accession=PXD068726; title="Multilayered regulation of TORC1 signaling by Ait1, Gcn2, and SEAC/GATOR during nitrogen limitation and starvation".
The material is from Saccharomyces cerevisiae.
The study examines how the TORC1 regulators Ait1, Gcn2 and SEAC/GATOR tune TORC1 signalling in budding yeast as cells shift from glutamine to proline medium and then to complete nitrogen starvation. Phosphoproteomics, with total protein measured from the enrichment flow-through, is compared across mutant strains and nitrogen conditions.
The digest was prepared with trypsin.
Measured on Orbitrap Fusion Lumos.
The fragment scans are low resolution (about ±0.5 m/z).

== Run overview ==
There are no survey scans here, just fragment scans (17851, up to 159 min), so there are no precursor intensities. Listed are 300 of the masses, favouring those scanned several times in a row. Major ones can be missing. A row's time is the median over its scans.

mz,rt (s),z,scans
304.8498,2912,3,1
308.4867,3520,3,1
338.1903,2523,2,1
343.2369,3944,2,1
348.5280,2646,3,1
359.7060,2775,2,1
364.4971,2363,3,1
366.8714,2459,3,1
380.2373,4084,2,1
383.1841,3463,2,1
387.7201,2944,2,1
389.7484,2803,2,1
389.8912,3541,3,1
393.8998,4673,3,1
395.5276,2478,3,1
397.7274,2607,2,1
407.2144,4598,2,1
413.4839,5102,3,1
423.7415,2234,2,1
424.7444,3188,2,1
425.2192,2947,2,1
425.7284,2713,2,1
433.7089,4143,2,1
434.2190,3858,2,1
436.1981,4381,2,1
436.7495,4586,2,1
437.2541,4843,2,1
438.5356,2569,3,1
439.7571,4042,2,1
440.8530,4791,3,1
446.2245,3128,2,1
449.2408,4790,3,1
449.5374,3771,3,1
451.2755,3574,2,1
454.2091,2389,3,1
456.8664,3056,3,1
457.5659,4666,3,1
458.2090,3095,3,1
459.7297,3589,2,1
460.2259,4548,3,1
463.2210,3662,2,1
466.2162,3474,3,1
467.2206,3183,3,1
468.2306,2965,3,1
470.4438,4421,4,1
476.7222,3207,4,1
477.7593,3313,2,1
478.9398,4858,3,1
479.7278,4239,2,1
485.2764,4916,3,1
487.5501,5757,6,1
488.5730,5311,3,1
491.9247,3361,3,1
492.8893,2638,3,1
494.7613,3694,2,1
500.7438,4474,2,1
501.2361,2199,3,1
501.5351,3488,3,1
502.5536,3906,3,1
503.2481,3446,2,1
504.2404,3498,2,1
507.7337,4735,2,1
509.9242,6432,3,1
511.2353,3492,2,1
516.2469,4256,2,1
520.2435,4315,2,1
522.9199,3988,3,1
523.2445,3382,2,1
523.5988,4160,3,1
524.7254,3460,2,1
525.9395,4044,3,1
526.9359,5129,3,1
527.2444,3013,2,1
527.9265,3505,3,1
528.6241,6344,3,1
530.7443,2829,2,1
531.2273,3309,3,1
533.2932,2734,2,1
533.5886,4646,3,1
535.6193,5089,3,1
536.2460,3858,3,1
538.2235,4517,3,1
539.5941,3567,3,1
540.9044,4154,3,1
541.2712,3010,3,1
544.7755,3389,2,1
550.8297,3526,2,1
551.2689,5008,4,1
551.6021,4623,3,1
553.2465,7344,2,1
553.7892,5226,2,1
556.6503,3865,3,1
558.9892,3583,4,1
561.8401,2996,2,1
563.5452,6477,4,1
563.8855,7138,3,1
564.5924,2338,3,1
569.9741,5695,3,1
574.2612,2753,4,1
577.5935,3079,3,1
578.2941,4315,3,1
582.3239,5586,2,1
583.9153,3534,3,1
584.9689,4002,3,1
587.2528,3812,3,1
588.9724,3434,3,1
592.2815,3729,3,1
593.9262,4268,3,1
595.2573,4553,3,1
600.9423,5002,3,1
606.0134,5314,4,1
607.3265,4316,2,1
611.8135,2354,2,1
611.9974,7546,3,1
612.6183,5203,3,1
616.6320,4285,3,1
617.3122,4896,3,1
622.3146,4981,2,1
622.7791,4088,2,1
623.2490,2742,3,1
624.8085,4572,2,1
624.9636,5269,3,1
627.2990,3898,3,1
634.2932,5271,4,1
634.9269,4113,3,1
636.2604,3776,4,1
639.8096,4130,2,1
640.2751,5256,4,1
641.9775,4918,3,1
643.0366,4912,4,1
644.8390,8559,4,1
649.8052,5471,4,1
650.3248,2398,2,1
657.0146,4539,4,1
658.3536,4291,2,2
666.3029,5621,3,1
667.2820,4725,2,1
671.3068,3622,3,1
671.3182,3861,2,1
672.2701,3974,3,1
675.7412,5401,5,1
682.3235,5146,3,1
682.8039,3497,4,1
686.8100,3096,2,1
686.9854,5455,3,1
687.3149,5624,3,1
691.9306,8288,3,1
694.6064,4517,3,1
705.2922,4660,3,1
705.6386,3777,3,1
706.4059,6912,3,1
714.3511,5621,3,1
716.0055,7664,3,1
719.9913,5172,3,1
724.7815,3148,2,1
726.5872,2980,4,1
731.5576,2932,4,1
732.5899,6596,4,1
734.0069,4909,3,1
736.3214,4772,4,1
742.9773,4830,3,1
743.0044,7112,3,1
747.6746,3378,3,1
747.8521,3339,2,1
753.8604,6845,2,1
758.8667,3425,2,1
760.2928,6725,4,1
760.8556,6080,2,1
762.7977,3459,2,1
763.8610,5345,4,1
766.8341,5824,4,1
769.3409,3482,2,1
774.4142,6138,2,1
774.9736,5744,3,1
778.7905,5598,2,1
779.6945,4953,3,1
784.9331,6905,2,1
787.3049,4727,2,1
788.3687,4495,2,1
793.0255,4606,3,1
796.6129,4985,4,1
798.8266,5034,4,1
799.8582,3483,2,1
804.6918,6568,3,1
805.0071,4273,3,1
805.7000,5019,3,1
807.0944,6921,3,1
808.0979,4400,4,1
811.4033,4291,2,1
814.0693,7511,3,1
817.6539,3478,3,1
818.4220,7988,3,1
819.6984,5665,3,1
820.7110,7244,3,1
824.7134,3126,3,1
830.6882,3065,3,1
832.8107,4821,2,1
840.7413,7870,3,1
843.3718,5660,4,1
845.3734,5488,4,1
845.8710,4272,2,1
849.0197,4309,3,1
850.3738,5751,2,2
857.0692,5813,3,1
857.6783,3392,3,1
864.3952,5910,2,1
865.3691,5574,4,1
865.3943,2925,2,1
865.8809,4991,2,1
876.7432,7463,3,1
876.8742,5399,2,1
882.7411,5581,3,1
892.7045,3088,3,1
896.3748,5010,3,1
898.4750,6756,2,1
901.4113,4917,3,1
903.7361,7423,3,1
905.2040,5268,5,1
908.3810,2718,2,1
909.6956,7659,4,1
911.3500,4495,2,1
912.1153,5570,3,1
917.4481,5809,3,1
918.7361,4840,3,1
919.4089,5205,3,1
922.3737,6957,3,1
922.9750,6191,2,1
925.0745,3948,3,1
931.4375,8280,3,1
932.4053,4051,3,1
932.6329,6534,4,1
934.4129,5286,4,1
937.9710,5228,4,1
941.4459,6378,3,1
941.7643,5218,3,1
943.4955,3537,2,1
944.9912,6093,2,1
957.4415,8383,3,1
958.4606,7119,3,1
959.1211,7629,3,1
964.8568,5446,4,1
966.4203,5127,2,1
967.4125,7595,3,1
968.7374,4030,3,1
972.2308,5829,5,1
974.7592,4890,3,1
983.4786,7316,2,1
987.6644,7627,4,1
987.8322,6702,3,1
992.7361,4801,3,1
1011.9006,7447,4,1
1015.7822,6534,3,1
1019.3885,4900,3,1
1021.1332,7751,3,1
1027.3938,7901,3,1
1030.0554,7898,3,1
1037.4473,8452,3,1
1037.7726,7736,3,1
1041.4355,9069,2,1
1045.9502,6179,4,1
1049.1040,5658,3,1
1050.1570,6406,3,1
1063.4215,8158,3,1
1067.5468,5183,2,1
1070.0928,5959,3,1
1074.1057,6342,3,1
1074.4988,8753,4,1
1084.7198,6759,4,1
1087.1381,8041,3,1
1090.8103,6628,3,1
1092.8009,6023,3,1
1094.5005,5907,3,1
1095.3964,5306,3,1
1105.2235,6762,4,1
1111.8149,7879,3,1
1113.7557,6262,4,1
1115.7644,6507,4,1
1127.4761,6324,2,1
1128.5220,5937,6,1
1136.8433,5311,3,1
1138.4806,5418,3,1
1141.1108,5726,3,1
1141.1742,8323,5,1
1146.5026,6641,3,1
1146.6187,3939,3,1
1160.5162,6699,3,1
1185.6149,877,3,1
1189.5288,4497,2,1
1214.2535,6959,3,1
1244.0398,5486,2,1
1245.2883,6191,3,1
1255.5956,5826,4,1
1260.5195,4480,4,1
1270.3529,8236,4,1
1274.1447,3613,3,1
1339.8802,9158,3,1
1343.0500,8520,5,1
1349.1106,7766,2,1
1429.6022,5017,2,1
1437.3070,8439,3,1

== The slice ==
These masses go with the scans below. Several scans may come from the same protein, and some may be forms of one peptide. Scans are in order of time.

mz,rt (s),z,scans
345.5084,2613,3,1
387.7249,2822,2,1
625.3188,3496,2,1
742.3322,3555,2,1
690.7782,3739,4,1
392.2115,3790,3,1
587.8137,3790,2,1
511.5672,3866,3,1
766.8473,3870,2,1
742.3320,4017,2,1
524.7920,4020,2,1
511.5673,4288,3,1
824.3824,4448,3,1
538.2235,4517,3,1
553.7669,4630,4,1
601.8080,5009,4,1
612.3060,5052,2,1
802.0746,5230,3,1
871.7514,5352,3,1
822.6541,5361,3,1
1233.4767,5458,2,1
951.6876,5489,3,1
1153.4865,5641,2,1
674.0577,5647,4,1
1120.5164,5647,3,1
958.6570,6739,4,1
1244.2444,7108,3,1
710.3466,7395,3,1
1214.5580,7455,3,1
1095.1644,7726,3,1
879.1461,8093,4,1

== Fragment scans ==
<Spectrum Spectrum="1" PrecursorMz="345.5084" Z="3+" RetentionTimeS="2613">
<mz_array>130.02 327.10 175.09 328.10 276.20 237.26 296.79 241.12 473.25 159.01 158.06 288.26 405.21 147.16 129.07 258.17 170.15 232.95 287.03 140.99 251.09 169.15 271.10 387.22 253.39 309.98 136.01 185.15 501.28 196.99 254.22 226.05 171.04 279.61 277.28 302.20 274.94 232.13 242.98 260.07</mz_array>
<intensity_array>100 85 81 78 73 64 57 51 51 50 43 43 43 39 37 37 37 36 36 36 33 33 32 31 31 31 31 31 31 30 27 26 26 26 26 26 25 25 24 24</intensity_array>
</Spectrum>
Ions assigned: 159.01 immonium W, 175.09 y_1, 251.09 b_4^2, 258.17 b_2, 276.20 y_2, 405.21 y_3, 501.28 b_4
Peptide: TRGWEETR (0.85)

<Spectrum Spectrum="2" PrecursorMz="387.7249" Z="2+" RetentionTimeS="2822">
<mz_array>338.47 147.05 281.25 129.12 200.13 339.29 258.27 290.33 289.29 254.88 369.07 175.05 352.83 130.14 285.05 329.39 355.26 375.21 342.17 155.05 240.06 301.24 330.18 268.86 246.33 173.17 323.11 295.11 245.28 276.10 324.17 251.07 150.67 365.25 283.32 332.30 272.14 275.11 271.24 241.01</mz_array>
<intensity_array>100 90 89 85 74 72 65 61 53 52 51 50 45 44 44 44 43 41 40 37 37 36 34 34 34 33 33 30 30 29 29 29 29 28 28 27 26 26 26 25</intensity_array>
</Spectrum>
Ions assigned: 147.05 y_1, 200.13 b_2, 276.10 y_2, 283.32 b_3-H2O, 301.24 b_3
Peptide: KATTPEK (0.55)

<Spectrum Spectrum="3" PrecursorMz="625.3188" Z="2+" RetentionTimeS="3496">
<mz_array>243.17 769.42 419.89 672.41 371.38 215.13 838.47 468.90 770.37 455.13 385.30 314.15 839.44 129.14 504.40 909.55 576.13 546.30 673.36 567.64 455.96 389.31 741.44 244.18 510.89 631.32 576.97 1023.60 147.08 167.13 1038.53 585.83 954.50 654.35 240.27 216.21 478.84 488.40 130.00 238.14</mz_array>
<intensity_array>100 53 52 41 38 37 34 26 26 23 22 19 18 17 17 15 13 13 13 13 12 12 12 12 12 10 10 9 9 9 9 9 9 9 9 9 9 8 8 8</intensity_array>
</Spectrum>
Ions assigned: 129.14 y_1-H2O, 147.08 y_1, 215.13 a_2, 243.17 b_2, 314.15 b_3, 371.38 y_7-H3PO4^2 or y_3-H2O, 389.31 y_3, 419.89 y_8-H3PO4^2, 468.90 y_8^2, 488.40 y_4, 504.40 y_9^2, 672.41 y_6, 673.36 y_6 M+1, 741.44 y_7-H3PO4, 838.47 y_8-H3PO4, 839.44 y_7, 909.55 y_9-H3PO4, 1038.53 y_10-H3PO4
Peptide: IEAPS(+79.97)PSVNKK (0.98)

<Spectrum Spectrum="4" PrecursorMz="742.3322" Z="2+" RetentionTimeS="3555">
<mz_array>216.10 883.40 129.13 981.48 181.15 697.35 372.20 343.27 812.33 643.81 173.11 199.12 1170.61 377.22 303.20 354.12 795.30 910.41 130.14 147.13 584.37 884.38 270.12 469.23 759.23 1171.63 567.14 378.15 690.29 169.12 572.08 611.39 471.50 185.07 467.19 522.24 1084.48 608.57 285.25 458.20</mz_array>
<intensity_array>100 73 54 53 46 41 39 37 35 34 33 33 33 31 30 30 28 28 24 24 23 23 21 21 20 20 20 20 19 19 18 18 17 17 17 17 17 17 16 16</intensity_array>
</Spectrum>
Ions assigned: 129.13 y_1-H2O, 147.13 y_1, 199.12 b_2-NH3, 216.10 b_2, 285.25 b_3-H2O, 303.20 b_3, 343.27 y_3, 372.20 b_4-H2O, 469.23 y_5-H3PO4, 567.14 y_5, 697.35 y_7-H3PO4, 795.30 y_7, 812.33 y_8-H3PO4, 883.40 y_9-H3PO4, 884.38 y_9-H3PO4 M+1, 910.41 y_8, 981.48 y_9, 1170.61 y_12-H3PO4, 1171.63 y_12-H3PO4 M+1
Peptide: SQSSIADNNGS(+79.97)PVK (0.99)

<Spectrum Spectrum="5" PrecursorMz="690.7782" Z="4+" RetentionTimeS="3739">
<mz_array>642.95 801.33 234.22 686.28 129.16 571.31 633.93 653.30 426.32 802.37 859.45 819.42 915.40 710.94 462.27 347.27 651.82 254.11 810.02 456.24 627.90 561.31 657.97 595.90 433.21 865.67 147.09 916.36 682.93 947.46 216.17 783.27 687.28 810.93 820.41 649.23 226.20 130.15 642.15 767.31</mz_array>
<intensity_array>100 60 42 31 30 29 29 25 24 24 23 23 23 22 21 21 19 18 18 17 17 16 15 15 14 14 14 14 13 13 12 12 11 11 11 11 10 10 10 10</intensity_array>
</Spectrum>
Ions assigned: 129.16 a_1 or y_1-H2O, 147.09 y_1, 216.17 y_2-H2O, 226.20 a_2, 234.22 y_2, 254.11 b_2, 347.27 y_3, 456.24 b_4, 462.27 y_4, 561.31 y_5, 571.31 b_5, 595.90 y_10^2, 653.30 y_11^2, 686.28 b_6, 687.28 b_6 M+1, 710.94 y_12^2, 783.27 b_7-H2O, 801.33 b_7, 810.02 y_14-H3PO4^2, 819.42 y_7, 820.41 y_7 M+1, 915.40 b_8, 916.36 b_8 M+1, 947.46 y_8
Peptide: RPSDDDDNES(+79.97)EDDDKQEEVDISK (0.99)

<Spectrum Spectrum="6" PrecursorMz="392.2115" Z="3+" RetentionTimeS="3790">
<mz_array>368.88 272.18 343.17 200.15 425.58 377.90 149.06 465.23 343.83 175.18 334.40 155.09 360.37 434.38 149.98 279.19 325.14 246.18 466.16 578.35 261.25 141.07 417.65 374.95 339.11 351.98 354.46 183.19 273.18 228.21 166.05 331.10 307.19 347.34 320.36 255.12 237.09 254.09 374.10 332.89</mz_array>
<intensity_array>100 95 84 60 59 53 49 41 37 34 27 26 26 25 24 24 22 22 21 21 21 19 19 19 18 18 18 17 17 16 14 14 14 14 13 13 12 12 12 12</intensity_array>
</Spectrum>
Ions assigned: 175.18 y_1, 200.15 a_2, 228.21 b_2, 255.12 y_2-NH3, 272.18 y_2, 320.36 y_5-H3PO4^2, 368.88 y_6-H3PO4^2 or y_5^2, 417.65 y_6^2
Peptide: NILPQRT(+79.97)PR (0.95)

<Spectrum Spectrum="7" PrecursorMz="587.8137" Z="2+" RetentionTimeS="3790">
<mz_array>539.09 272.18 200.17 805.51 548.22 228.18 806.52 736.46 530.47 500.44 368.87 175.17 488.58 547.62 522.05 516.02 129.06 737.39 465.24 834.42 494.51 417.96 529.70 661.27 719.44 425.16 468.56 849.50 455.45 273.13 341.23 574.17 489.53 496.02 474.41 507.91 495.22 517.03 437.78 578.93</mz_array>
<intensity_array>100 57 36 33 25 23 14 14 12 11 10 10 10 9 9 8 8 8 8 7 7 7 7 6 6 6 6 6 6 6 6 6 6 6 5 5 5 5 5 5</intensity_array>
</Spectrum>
Same neutral mass as scan 6, in a different charge state and at about the same time. Shared peaks include scan 6's b_2, y_1, y_2 and y_6^2.
Ions assigned: 175.17 y_1, 200.17 a_2, 228.18 b_2, 272.18 y_2, 341.23 b_3, 368.87 y_6-H3PO4^2, 417.96 y_6^2, 474.41 y_7^2, 522.05 y_8-H2O^2, 539.09 precursor-H3PO4^2, 548.22 b_5-H2O, 578.93 precursor-H2O^2, 719.44 y_5-H2O, 736.46 y_6-H3PO4, 805.51 b_7-H3PO4, 806.52 b_7-H3PO4 M+1, 834.42 y_6, 849.50 y_7-H3PO4
Peptide: NILPQRT(+79.97)PR (0.99)

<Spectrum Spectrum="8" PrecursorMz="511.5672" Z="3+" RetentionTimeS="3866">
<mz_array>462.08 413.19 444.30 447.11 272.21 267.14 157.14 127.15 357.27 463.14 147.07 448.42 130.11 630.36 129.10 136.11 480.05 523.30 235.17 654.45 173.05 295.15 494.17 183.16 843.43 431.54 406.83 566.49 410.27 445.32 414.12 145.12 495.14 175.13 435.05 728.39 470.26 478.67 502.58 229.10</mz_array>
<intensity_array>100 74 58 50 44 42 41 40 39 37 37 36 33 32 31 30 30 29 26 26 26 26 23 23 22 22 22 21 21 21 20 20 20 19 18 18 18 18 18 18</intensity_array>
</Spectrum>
Ions assigned: 129.10 y_1-H2O, 145.12 a_2, 147.07 y_1, 173.05 b_2, 357.27 y_3, 444.30 y_4, 445.32 y_4 M+1, 470.26 b_5-H2O, 480.05 y_8^2, 523.30 y_9^2, 654.45 y_6
Peptide: GDNNSSHS(+79.97)PISPLK (0.90); else GDNNSS(+79.97)HSPISPLK (0.05)

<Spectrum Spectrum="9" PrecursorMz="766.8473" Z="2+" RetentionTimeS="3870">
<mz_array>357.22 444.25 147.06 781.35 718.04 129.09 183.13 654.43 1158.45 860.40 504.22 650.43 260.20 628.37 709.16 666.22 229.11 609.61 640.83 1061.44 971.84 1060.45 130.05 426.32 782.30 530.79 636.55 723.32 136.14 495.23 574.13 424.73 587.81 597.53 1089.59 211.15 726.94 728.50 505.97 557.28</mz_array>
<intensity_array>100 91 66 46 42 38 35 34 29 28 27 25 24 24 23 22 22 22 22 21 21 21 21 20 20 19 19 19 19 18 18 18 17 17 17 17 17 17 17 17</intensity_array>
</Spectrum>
Same neutral mass as scan 8, at another charge and at about the same time. The peaks in common include that scan's y_1, y_3, y_4 and y_6.
Ions assigned: 129.09 y_1-H2O, 147.06 y_1, 260.20 y_2, 357.22 y_3, 426.32 y_4-H2O, 444.25 y_4, 557.28 y_5, 654.43 y_6, 718.04 precursor-H3PO4^2, 723.32 y_7-H3PO4, 781.35 b_8-H3PO4, 782.30 b_8-H3PO4 M+1, 860.40 y_8-H3PO4, 1158.45 b_11-H2O
Peptide: GDNNSSHS(+79.97)PISPLK (0.90); else GDNNSS(+79.97)HSPISPLK (0.05)

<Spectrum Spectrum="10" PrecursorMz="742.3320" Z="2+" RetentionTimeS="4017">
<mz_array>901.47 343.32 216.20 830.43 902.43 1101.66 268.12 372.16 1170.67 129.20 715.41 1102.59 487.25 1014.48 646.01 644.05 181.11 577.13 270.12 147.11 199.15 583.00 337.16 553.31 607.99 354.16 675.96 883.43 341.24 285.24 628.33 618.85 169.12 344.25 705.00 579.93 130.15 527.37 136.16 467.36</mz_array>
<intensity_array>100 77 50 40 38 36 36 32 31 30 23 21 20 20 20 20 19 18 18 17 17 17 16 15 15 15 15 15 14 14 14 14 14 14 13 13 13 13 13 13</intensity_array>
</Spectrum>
The same precursor as scan 4, but 8 min later. A modification may sit on another residue here, which would move the fragments between the two sites. Shared peaks include that scan's b_2, y_1 and y_3.
Ions assigned: 129.20 y_1-H2O, 147.11 y_1, 199.15 b_2-NH3, 216.20 b_2, 285.24 b_3-H3PO4, 343.32 y_3, 372.16 b_4-H3PO4, 487.25 y_5, 583.00 b_5, 715.41 y_7, 830.43 y_8, 883.43 b_8, 901.47 y_9, 902.43 y_9 M+1, 1014.48 y_10, 1101.66 y_11, 1102.59 y_11 M+1, 1170.67 y_12-H3PO4
Peptide: SQS(+79.97)SIADNNGSPVK (0.90); else SQSS(+79.97)IADNNGSPVK (0.10)

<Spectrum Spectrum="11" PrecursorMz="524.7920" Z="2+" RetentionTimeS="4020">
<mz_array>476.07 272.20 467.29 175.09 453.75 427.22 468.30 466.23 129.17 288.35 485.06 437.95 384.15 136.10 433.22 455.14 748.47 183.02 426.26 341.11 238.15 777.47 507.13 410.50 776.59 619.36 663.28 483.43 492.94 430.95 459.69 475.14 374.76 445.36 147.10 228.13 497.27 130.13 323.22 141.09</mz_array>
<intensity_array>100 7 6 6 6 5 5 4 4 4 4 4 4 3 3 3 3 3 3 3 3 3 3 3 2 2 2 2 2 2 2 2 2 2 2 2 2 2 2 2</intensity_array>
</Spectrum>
Ions assigned: 175.09 y_1, 455.14 b_4, 507.13 y_4
Peptide: KGRLSM(+15.99)ANR (0.40)

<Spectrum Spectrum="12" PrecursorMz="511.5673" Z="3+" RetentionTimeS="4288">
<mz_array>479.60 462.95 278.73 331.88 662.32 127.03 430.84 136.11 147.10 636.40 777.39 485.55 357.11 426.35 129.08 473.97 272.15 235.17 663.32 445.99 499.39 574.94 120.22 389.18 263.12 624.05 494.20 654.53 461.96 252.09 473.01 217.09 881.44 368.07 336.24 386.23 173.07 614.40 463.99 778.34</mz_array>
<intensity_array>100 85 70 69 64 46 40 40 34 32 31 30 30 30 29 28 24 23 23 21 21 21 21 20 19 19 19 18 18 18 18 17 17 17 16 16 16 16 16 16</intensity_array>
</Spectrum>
The same precursor as scan 8, but 7 min later. A modification may sit on another residue here, which would move the fragments between the two sites. Recurring here: scan 8's b_2, y_1 and y_3.
Ions assigned: 129.08 y_1-H2O, 147.10 y_1, 173.07 b_2, 357.11 y_3, 430.84 y_8-H3PO4^2, 574.94 y_11-H3PO4^2 or b_6, 624.05 y_11^2
Peptide: GDNNSSHSPIS(+79.97)PLK (0.55); else GDNNSSHS(+79.97)PISPLK (0.40)

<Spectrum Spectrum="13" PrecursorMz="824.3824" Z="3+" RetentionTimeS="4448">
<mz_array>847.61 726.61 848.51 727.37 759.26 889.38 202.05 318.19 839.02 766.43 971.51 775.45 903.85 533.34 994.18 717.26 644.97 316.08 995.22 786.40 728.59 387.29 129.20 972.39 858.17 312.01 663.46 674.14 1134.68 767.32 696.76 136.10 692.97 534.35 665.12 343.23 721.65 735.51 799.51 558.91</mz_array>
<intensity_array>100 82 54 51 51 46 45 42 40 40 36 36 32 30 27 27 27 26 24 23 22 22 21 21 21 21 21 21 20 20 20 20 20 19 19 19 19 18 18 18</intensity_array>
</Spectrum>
Ions assigned: 136.10 immonium Y, 202.05 b_2, 316.08 b_3, 533.34 y_5, 663.46 y_17^3, 766.43 b_21^3, 847.61 y_15^2, 889.38 y_16-H3PO4^2, 971.51 y_9, 994.18 y_18-H3PO4^2 or y_17^2, 1134.68 y_10
Peptide: SNNAPIT(+79.97)PPNNHYLTSHPSSSR (0.95)

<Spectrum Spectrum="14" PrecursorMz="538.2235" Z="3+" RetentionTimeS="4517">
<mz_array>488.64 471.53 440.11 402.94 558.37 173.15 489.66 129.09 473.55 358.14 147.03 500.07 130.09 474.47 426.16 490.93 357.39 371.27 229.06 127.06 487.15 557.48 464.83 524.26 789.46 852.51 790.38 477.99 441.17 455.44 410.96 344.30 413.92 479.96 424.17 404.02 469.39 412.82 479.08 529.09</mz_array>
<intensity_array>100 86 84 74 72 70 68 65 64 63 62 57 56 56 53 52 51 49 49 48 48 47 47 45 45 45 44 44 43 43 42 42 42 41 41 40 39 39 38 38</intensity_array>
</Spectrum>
Compared with scan 9, the neutral mass is about 79.97 Da heavier. The peaks in common include scan 9's y_1 and y_3. Moved by the same mass: scan 9's y_4 to 524.26.
Ions assigned: 147.03 y_1, 173.15 b_2, 357.39 y_3, 440.11 b_8^2 or b_9-H3PO4^2, 488.64 b_9^2, 524.26 y_4
Peptide: GDNNSSHS(+79.97)PIS(+79.97)PLK (0.65); else GDNNS(+79.97)SHSPIS(+79.97)PLK (0.15); else GDNNSS(+79.97)HSPIS(+79.97)PLK (0.05)

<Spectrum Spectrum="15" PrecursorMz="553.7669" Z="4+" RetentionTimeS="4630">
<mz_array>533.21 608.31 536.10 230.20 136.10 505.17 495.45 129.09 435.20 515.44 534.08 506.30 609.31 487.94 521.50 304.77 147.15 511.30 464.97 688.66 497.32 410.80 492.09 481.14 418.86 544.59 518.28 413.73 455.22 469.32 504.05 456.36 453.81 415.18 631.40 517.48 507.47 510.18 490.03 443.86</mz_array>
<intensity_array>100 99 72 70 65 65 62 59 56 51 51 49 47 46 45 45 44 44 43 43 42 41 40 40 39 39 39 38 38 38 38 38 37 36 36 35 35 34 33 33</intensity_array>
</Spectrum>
Ions assigned: 136.10 immonium Y, 147.15 y_1, 230.20 b_2, 511.30 y_4, 608.31 y_5, 609.31 y_5 M+1, 631.40 b_10^2
Peptide: TQIHSHFC(+57.02)YSDLDPNHIK (0.90)

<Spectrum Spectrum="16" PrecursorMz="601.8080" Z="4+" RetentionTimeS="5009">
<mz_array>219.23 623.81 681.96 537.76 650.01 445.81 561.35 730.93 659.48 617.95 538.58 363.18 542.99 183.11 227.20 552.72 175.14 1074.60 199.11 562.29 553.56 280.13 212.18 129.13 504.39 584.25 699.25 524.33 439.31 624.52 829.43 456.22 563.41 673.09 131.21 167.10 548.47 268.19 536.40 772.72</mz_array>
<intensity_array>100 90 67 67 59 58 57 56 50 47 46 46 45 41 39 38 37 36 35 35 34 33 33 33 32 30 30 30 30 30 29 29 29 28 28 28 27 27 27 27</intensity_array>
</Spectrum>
Ions assigned: 131.21 a_2, 175.14 y_1, 268.19 b_6-H3PO4^2, 445.81 y_9^2, 536.40 b_5, 537.76 y_11^2, 548.47 y_5, 552.72 b_11-H3PO4^2, 623.81 y_18^3, 659.48 y_13^2, 772.72 y_15^2, 829.43 y_16^2, 1074.60 y_11
Peptide: GTS(+79.97)PIPNLNIDKPSPSASSASKR (0.70); else GT(+79.97)SPIPNLNIDKPSPSASSASKR (0.20)

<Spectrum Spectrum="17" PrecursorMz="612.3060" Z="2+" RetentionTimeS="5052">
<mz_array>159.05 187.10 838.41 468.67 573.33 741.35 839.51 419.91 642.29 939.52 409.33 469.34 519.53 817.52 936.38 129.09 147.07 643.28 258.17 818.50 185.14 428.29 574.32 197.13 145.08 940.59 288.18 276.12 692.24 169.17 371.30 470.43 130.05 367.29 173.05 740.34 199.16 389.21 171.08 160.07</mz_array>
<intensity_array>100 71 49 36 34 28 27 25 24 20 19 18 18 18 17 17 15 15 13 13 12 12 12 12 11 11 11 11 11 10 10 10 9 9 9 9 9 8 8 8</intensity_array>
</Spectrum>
Ions assigned: 129.09 y_1-H2O, 147.07 y_1, 159.05 a_2, 169.17 b_2-H2O, 187.10 b_2, 258.17 y_2-H2O, 276.12 y_2, 288.18 b_3, 389.21 y_3, 468.67 y_8^2, 573.33 y_5, 574.32 y_5 M+1, 642.29 y_6-H3PO4, 740.34 y_6, 741.35 y_7-H3PO4, 838.41 y_8-H3PO4, 936.38 y_8, 939.52 y_9-H3PO4, 940.59 y_9-H3PO4 M+1
Peptide: SVTPVS(+79.97)PSIEK (0.99)

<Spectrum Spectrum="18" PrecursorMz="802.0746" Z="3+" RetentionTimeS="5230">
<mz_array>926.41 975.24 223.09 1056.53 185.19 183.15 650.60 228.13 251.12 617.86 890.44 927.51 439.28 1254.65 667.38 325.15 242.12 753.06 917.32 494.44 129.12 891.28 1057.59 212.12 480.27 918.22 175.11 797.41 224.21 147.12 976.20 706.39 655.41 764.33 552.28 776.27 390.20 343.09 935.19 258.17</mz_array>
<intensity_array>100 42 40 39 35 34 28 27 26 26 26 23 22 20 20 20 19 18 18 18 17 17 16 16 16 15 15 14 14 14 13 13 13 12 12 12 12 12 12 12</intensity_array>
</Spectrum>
Ions assigned: 175.11 y_1, 228.13 b_3-H2O, 325.15 b_4-H2O, 343.09 b_4, 390.20 y_3, 480.27 y_10-H3PO4^2, 650.60 y_13-H3PO4^2 or y_18^3, 667.38 b_7, 706.39 y_7, 797.41 b_15-H2O^2, 890.44 y_9, 891.28 y_9 M+1, 926.41 y_17^2, 975.24 y_18^2, 1056.53 y_11-H3PO4
Peptide: GTSPIPNLNIDKPS(+79.97)PSASSASKR (0.90)

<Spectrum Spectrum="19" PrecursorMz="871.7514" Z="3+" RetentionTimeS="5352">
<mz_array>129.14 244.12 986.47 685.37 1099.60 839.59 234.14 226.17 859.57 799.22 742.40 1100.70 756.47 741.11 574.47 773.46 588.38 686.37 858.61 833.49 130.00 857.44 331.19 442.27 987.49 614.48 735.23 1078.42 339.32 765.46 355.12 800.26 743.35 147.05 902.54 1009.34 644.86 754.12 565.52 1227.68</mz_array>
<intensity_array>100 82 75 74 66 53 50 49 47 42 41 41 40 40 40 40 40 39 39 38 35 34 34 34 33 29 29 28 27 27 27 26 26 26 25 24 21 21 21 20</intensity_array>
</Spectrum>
Ions assigned: 129.14 y_1-H2O, 147.05 y_1, 226.17 y_2-H2O, 244.12 y_2, 331.19 y_3, 588.38 y_5, 614.48 y_11^2, 644.86 b_13-H3PO4^2, 685.37 y_6, 686.37 y_6 M+1, 754.12 y_14-H3PO4^2, 756.47 y_7, 765.46 b_15-H3PO4^2, 799.22 b_8, 800.26 b_8 M+1, 857.44 y_8, 859.57 y_15^2, 902.54 y_17-H3PO4^2, 986.47 y_9, 987.49 y_9 M+1, 1009.34 b_10, 1078.42 b_11-H3PO4, 1099.60 y_10, 1100.70 y_10 M+1, 1227.68 y_11
Peptide: GDNNSSHSPIS(+79.97)PLKIETAPQESPK (0.98)

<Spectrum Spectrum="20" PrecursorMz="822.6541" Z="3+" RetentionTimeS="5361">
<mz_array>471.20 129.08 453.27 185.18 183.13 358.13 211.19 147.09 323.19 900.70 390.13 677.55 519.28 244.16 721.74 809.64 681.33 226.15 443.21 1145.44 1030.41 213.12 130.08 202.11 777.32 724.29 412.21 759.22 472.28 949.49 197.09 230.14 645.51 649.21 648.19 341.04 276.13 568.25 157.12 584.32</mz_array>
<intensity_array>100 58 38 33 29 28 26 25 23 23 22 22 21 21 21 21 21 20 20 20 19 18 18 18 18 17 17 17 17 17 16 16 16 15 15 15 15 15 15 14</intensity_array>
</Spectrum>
Ions assigned: 129.08 y_1-H2O, 147.09 y_1, 202.11 a_2, 230.14 b_2, 276.13 y_2, 341.04 b_3-NH3 or b_6^2, 358.13 b_3, 390.13 y_3, 443.21 a_4, 453.27 b_4-H2O, 471.20 b_4, 472.28 b_4 M+1, 519.28 y_4, 568.25 b_5, 648.19 y_5, 681.33 b_6, 759.22 y_6-H2O, 777.32 y_6, 809.64 y_13^2, 900.70 y_15-H3PO4^2 or b_15-H2O^2
Peptide: DNKLPLS(+79.97)NENDS(+79.97)SDEEENEK (0.40); else DNKLPLS(+79.97)NENDSS(+79.97)DEEENEK (0.30); else DNKLPLSNENDS(+79.97)S(+79.97)DEEENEK (0.25)

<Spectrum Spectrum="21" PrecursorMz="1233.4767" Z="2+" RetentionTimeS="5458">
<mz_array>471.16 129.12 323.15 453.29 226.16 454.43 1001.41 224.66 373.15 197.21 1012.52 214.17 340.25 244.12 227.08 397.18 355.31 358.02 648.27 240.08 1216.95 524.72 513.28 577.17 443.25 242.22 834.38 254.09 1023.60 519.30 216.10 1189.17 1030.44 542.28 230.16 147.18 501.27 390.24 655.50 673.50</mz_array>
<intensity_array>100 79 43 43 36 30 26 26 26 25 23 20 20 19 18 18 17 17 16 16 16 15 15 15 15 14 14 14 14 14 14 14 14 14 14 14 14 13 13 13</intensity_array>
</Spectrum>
Ions assigned: 129.12 y_1-H2O, 147.18 y_1, 230.16 b_2, 340.25 b_3-H2O, 358.02 b_3, 373.15 y_3-NH3, 390.24 y_3, 443.25 a_4, 453.29 b_4-H2O, 471.16 b_4, 519.30 y_4, 648.27 y_5, 655.50 b_12-H3PO4^2
Peptide: DNKLPLSNENDS(+79.97)S(+79.97)DEEENEK (0.40); else DNKLPLS(+79.97)NENDSS(+79.97)DEEENEK (0.25); else DNKLPLS(+79.97)NENDS(+79.97)SDEEENEK (0.25)

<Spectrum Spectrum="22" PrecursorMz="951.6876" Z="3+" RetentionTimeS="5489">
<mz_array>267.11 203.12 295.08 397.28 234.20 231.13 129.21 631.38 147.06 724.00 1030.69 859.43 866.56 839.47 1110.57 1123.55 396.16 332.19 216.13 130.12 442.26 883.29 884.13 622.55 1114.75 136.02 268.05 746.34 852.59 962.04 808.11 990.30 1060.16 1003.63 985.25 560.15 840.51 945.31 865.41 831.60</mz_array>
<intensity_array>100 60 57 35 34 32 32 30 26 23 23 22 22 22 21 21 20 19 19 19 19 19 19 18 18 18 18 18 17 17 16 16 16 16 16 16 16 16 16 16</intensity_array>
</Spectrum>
Ions assigned: none
Peptide: unidentified

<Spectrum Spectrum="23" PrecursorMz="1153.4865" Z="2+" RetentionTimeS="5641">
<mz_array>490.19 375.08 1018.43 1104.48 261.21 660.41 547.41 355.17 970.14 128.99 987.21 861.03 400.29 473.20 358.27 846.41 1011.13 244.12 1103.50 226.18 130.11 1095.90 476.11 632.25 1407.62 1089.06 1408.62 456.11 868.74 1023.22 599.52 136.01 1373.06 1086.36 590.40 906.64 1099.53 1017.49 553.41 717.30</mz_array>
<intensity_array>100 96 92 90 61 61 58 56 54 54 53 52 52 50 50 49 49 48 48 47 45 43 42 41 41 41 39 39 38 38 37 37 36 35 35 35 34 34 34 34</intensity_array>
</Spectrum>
Ions assigned: 128.99 a_1 or y_1-H2O, 136.01 immonium Y, 226.18 b_2-H3PO4, 261.21 y_2, 375.08 y_3, 400.29 b_4-H3PO4, 490.19 y_4, 547.41 b_5-H3PO4, 660.41 b_6-H3PO4, 717.30 b_7-H3PO4, 1017.49 b_10-H3PO4, 1103.50 y_9, 1407.62 b_14-H3PO4, 1408.62 b_14-H3PO4 M+1
Peptide: RS(+79.97)SSFLGQGDSTSDFYDNNK at M+1 (0.80); else RSSS(+79.97)FLGQGDSTSDFYDNNK at M+1 (0.10); else RSS(+79.97)SFLGQGDSTSDFYDNNK at M+1 (0.05)

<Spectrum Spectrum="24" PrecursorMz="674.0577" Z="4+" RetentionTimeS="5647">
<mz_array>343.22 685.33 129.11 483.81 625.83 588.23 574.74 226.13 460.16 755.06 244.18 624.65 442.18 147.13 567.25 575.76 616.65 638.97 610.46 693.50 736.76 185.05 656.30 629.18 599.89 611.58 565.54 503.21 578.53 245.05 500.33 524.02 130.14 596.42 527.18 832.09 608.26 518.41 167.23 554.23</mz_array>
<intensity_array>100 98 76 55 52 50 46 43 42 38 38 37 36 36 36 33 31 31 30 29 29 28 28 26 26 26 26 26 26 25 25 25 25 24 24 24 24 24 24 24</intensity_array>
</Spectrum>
Ions assigned: 129.11 y_1-H2O, 147.13 y_1, 226.13 y_2-H2O, 244.18 y_2, 343.22 y_6^2, 460.16 y_4, 588.23 y_5, 629.18 b_11^2, 685.33 y_6
Peptide: GDNNSSHS(+79.97)PIS(+79.97)PLKIETAPQESPK (0.40); else GDNNS(+79.97)SHSPIS(+79.97)PLKIETAPQESPK (0.10); else GDNNS(+79.97)SHS(+79.97)PISPLKIETAPQESPK (0.10); else GDNNSS(+79.97)HSPIS(+79.97)PLKIETAPQESPK (0.10)

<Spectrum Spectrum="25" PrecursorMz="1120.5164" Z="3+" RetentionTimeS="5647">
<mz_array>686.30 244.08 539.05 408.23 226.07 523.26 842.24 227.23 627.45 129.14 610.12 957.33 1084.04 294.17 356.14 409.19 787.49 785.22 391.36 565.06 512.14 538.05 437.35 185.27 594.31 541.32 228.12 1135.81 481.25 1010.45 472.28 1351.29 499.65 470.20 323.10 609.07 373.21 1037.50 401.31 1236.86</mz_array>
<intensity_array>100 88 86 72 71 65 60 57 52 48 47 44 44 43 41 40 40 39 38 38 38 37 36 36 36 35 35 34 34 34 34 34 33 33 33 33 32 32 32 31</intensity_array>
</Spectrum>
Ions assigned: 226.07 b_2-H2O, 244.08 b_2, 294.17 y_2, 356.14 b_3-NH3, 373.21 b_3, 408.23 y_3, 523.26 y_4, 686.30 y_5, 842.24 y_7
Peptide: QDENSALLANNENNKPSYTGNENGVYDNFK (0.90)

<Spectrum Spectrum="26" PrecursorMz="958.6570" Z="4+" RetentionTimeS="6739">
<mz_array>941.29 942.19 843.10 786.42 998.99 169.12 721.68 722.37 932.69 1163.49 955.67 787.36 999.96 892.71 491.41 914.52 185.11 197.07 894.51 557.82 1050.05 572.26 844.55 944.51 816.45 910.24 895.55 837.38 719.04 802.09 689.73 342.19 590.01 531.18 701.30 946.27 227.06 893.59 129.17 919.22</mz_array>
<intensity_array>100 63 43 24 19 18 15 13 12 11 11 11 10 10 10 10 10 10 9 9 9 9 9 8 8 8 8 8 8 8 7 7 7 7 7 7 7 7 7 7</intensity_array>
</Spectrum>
Ions assigned: 491.41 y_4, 531.18 b_5, 689.73 b_12^2, 722.37 y_12^2, 786.42 y_13^2, 843.10 y_14^2, 892.71 y_15^2, 919.22 b_16^2, 941.29 y_16^2, 998.99 y_17^2, 1163.49 y_20^2 or y_30^3
Peptide: DDNEGEDDEEDDEDDVDPVIENENIPLRDTTNR (0.90)

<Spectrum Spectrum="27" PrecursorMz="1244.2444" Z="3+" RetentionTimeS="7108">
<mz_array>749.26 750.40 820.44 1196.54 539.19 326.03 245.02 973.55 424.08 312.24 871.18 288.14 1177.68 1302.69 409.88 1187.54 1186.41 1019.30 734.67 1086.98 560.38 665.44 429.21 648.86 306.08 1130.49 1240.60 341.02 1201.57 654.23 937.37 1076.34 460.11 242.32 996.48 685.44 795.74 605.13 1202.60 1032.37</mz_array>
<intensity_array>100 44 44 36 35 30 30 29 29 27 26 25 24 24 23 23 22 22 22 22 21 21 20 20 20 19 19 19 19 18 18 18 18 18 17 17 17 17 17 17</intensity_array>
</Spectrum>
Ions assigned: 424.08 y_3, 539.19 y_4, 749.26 y_6, 750.40 y_6 M+1, 820.44 y_7, 1019.30 y_9, 1076.34 y_10, 1130.49 b_11, 1177.68 y_11 or y_32^3, 1201.57 b_12, 1202.60 b_12 M+1
Peptide: LSEAANGSRPFAENLES(+79.97)DINQTETGQAAPIDNYK (0.50); else LSEAANGSRPFAENLESDINQT(+79.97)ETGQAAPIDNYK (0.30)

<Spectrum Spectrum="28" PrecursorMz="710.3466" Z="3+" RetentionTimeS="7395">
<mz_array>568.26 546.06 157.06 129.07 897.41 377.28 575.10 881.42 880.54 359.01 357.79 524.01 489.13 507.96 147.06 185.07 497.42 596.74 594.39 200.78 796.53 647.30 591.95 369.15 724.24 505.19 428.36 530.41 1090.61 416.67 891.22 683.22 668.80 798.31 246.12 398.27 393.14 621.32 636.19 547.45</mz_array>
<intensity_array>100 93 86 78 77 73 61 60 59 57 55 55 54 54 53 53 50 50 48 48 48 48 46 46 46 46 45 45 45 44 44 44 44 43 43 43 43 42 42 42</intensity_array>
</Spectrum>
Ions assigned: 129.07 y_1-H2O, 147.06 y_1, 246.12 y_2, 393.14 y_3, 398.27 b_4-H3PO4, 546.06 y_9^2, 636.19 y_5, 647.30 y_11^2, 724.24 b_6, 880.54 y_7, 1090.61 y_9
Peptide: KSS(+79.97)IIDIDSPLEDNEFVK (0.45); else KS(+79.97)SIIDIDSPLEDNEFVK (0.35); else KSSIIDIDS(+79.97)PLEDNEFVK (0.15)

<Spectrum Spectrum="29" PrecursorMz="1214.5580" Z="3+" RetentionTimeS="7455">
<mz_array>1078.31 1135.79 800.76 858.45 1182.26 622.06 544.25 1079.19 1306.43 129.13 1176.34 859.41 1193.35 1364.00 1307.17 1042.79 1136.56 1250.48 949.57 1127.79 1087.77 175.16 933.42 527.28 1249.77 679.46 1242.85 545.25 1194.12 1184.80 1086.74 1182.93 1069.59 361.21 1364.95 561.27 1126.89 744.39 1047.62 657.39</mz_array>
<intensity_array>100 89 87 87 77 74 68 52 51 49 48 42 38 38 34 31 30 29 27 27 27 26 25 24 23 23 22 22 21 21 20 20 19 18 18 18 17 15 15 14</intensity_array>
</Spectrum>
Ions assigned: 175.16 y_1, 361.21 b_3, 527.28 y_5-NH3, 544.25 y_5, 545.25 y_5 M+1, 561.27 b_5, 657.39 y_6, 679.46 y_12^2, 744.39 y_7, 858.45 y_8, 859.41 y_8 M+1, 933.42 b_9, 949.57 y_17-H3PO4^2, 1042.79 y_19-H3PO4^2, 1069.59 b_20-H2O^2 or y_10-NH3, 1078.31 b_20^2 or y_20-H3PO4^2, 1086.74 y_10, 1126.89 y_20^2, 1135.79 y_21-H3PO4^2, 1182.26 precursor-H3PO4^3, 1184.80 y_21^2, 1193.35 y_22-H3PO4^2, 1242.85 y_11, 1249.77 y_23-H3PO4^2, 1306.43 y_24-H3PO4^2
Peptide: KMTEAGSLDLIDDAGENS(+79.97)DLEDRIDNSLPGSQR (0.99)

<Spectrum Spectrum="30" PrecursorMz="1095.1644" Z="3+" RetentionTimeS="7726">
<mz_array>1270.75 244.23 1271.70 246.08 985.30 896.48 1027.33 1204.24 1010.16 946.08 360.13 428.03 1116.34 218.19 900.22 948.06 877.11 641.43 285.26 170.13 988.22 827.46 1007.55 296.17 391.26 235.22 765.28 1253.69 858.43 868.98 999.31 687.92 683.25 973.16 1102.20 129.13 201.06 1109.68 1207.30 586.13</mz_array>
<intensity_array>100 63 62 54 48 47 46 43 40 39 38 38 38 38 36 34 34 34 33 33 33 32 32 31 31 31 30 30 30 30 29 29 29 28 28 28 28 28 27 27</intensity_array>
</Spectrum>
Ions assigned: 129.13 y_1-H2O, 218.19 a_2, 244.23 y_2, 246.08 b_2, 360.13 b_4, 391.26 y_3, 586.13 b_6 or b_12^2, 641.43 y_5, 683.25 b_7-H2O, 827.46 y_7, 900.22 y_26^3, 999.31 y_19^2, 1007.55 b_20^2, 1270.75 y_12, 1271.70 y_12 M+1
Peptide: NMGGLLDSPDGNDVLSSSSS(+79.97)PTSSAGELHFPK (0.35); else NMGGLLDS(+79.97)PDGNDVLSSSSSPTSSAGELHFPK (0.20); else NMGGLLDSPDGNDVLSS(+79.97)SSSPTSSAGELHFPK (0.10); else NMGGLLDSPDGNDVLSSS(+79.97)SSPTSSAGELHFPK (0.10)

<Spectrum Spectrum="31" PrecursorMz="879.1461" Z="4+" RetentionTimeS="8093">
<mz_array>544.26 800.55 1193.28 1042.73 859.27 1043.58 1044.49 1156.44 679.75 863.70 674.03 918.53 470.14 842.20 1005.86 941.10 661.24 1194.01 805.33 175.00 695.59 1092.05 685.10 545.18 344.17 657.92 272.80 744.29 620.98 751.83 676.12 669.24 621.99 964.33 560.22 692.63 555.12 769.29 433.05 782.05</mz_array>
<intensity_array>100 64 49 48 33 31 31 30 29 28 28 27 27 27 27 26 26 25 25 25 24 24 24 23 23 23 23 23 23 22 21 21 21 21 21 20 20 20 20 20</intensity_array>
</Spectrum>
Relative to scan 29, the neutral mass is about 128.10 Da lighter. Shared peaks include scan 29's y_1, y_5 and y_7. Shifted by that mass: scan 29's b_5 to 433.05 (b_4 here), b_9 to 805.33 (b_8 here).
Ions assigned: 175.00 y_1, 272.80 y_5^2, 344.17 b_3-H2O, 433.05 b_4, 544.26 y_5, 545.18 y_5 M+1, 695.59 b_14^2 or y_19-H3PO4^3, 744.29 y_7, 751.83 y_20^3, 800.55 y_14^2, 805.33 b_8, 918.53 b_9, 1042.73 y_19-H3PO4^2, 1193.28 y_22-H3PO4^2
Peptide: MTEAGSLDLIDDAGENS(+79.97)DLEDRIDNSLPGSQR (0.90)

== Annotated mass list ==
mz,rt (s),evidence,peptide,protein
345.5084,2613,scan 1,TRGWEETR,MET6
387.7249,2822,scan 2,KATTPEK (uncertain),-
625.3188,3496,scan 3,IEAPS(+79.97)PSVNKK,NET1
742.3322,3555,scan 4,SQSSIADNNGS(+79.97)PVK,NET1
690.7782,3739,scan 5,RPSDDDDNES(+79.97)EDDDKQEEVDISK,PWP2
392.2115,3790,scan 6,NILPQRT(+79.97)PR,NET1
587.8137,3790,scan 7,NILPQRT(+79.97)PR,NET1
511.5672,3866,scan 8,GDNNSSHS(+79.97)PISPLK (site uncertain),SGT1
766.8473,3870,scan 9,GDNNSSHS(+79.97)PISPLK (site uncertain),SGT1
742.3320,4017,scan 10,SQS(+79.97)SIADNNGSPVK (site uncertain),NET1
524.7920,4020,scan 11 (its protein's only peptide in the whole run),KGRLSM(+15.99)ANR (only a guess),"CPR2, if the peptide is right (rests on one peptide)"
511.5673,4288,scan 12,GDNNSSHSPIS(+79.97)PLK (site uncertain),SGT1
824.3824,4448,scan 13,SNNAPIT(+79.97)PPNNHYLTSHPSSSR,PPZ2
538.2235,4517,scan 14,GDNNSSHS(+79.97)PIS(+79.97)PLK (site uncertain),SGT1
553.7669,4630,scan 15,TQIHSHFC(+57.02)YSDLDPNHIK,MET6
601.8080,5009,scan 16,GTS(+79.97)PIPNLNIDKPSPSASSASKR (site uncertain),PPZ2
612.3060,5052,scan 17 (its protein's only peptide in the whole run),SVTPVS(+79.97)PSIEK,YNG2 (rests on one peptide)
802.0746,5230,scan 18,GTSPIPNLNIDKPS(+79.97)PSASSASKR,PPZ2
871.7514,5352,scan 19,GDNNSSHSPIS(+79.97)PLKIETAPQESPK,SGT1
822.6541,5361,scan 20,DNKLPLS(+79.97)NENDS(+79.97)SDEEENEK (site uncertain),PWP2
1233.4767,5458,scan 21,DNKLPLSNENDS(+79.97)S(+79.97)DEEENEK (site uncertain),PWP2
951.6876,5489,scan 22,unassigned,-
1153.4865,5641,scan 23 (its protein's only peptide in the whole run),RS(+79.97)SSFLGQGDSTSDFYDNNK at M+1 (site uncertain),APM4 (rests on one peptide)
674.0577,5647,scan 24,GDNNSSHS(+79.97)PIS(+79.97)PLKIETAPQESPK (only a guess),"SGT1, if the peptide is right"
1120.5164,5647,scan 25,QDENSALLANNENNKPSYTGNENGVYDNFK,PMC1
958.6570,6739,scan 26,DDNEGEDDEEDDEDDVDPVIENENIPLRDTTNR,RRB1
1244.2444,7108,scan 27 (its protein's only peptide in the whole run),LSEAANGSRPFAENLES(+79.97)DINQTETGQAAPIDNYK (only a guess),"CET1, if the peptide is right (rests on one peptide)"
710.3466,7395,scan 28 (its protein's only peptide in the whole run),KSS(+79.97)IIDIDSPLEDNEFVK (site uncertain),RGP1 (rests on one peptide)
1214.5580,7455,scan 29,KMTEAGSLDLIDDAGENS(+79.97)DLEDRIDNSLPGSQR,PWP2
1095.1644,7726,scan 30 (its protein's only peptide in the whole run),NMGGLLDSPDGNDVLSSSSS(+79.97)PTSSAGELHFPK (only a guess),"APM4, if the peptide is right (rests on one peptide)"
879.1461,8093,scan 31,MTEAGSLDLIDDAGENS(+79.97)DLEDRIDNSLPGSQR,PWP2

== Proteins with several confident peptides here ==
- Scans 1 and 15: 2 peptides of 5-methyltetrahydropteroyltriglutamate--homocysteine methyltransferase (MET6, P05694). These scans cover residues 650-667 and 741-748 of its 767 residues.
- Scans 3, 4, 6, 7 and 10: 3 peptides of Nucleolar protein NET1 (NET1, P47035). These scans cover residues 437-450, 670-678 and 1028-1038 of its 1189 residues.
- Scans 5, 20, 21, 29 and 31: 4 peptides of Periodic tryptophan protein 2 (PWP2, P25635). These scans cover residues 223-245, 634-666 and 901-920 of its 923 residues.
- Scans 8, 9, 12, 14 and 19: 2 peptides of Protein SGT1 (SGT1, Q08446). These scans cover residues 161-184 of its 395 residues. Scan 24 may belong here too.
- Scans 13, 16 and 18: 2 peptides of Serine/threonine-protein phosphatase PP-Z2 (PPZ2, P33329). These scans cover residues 87-108 and 297-319 of its 710 residues.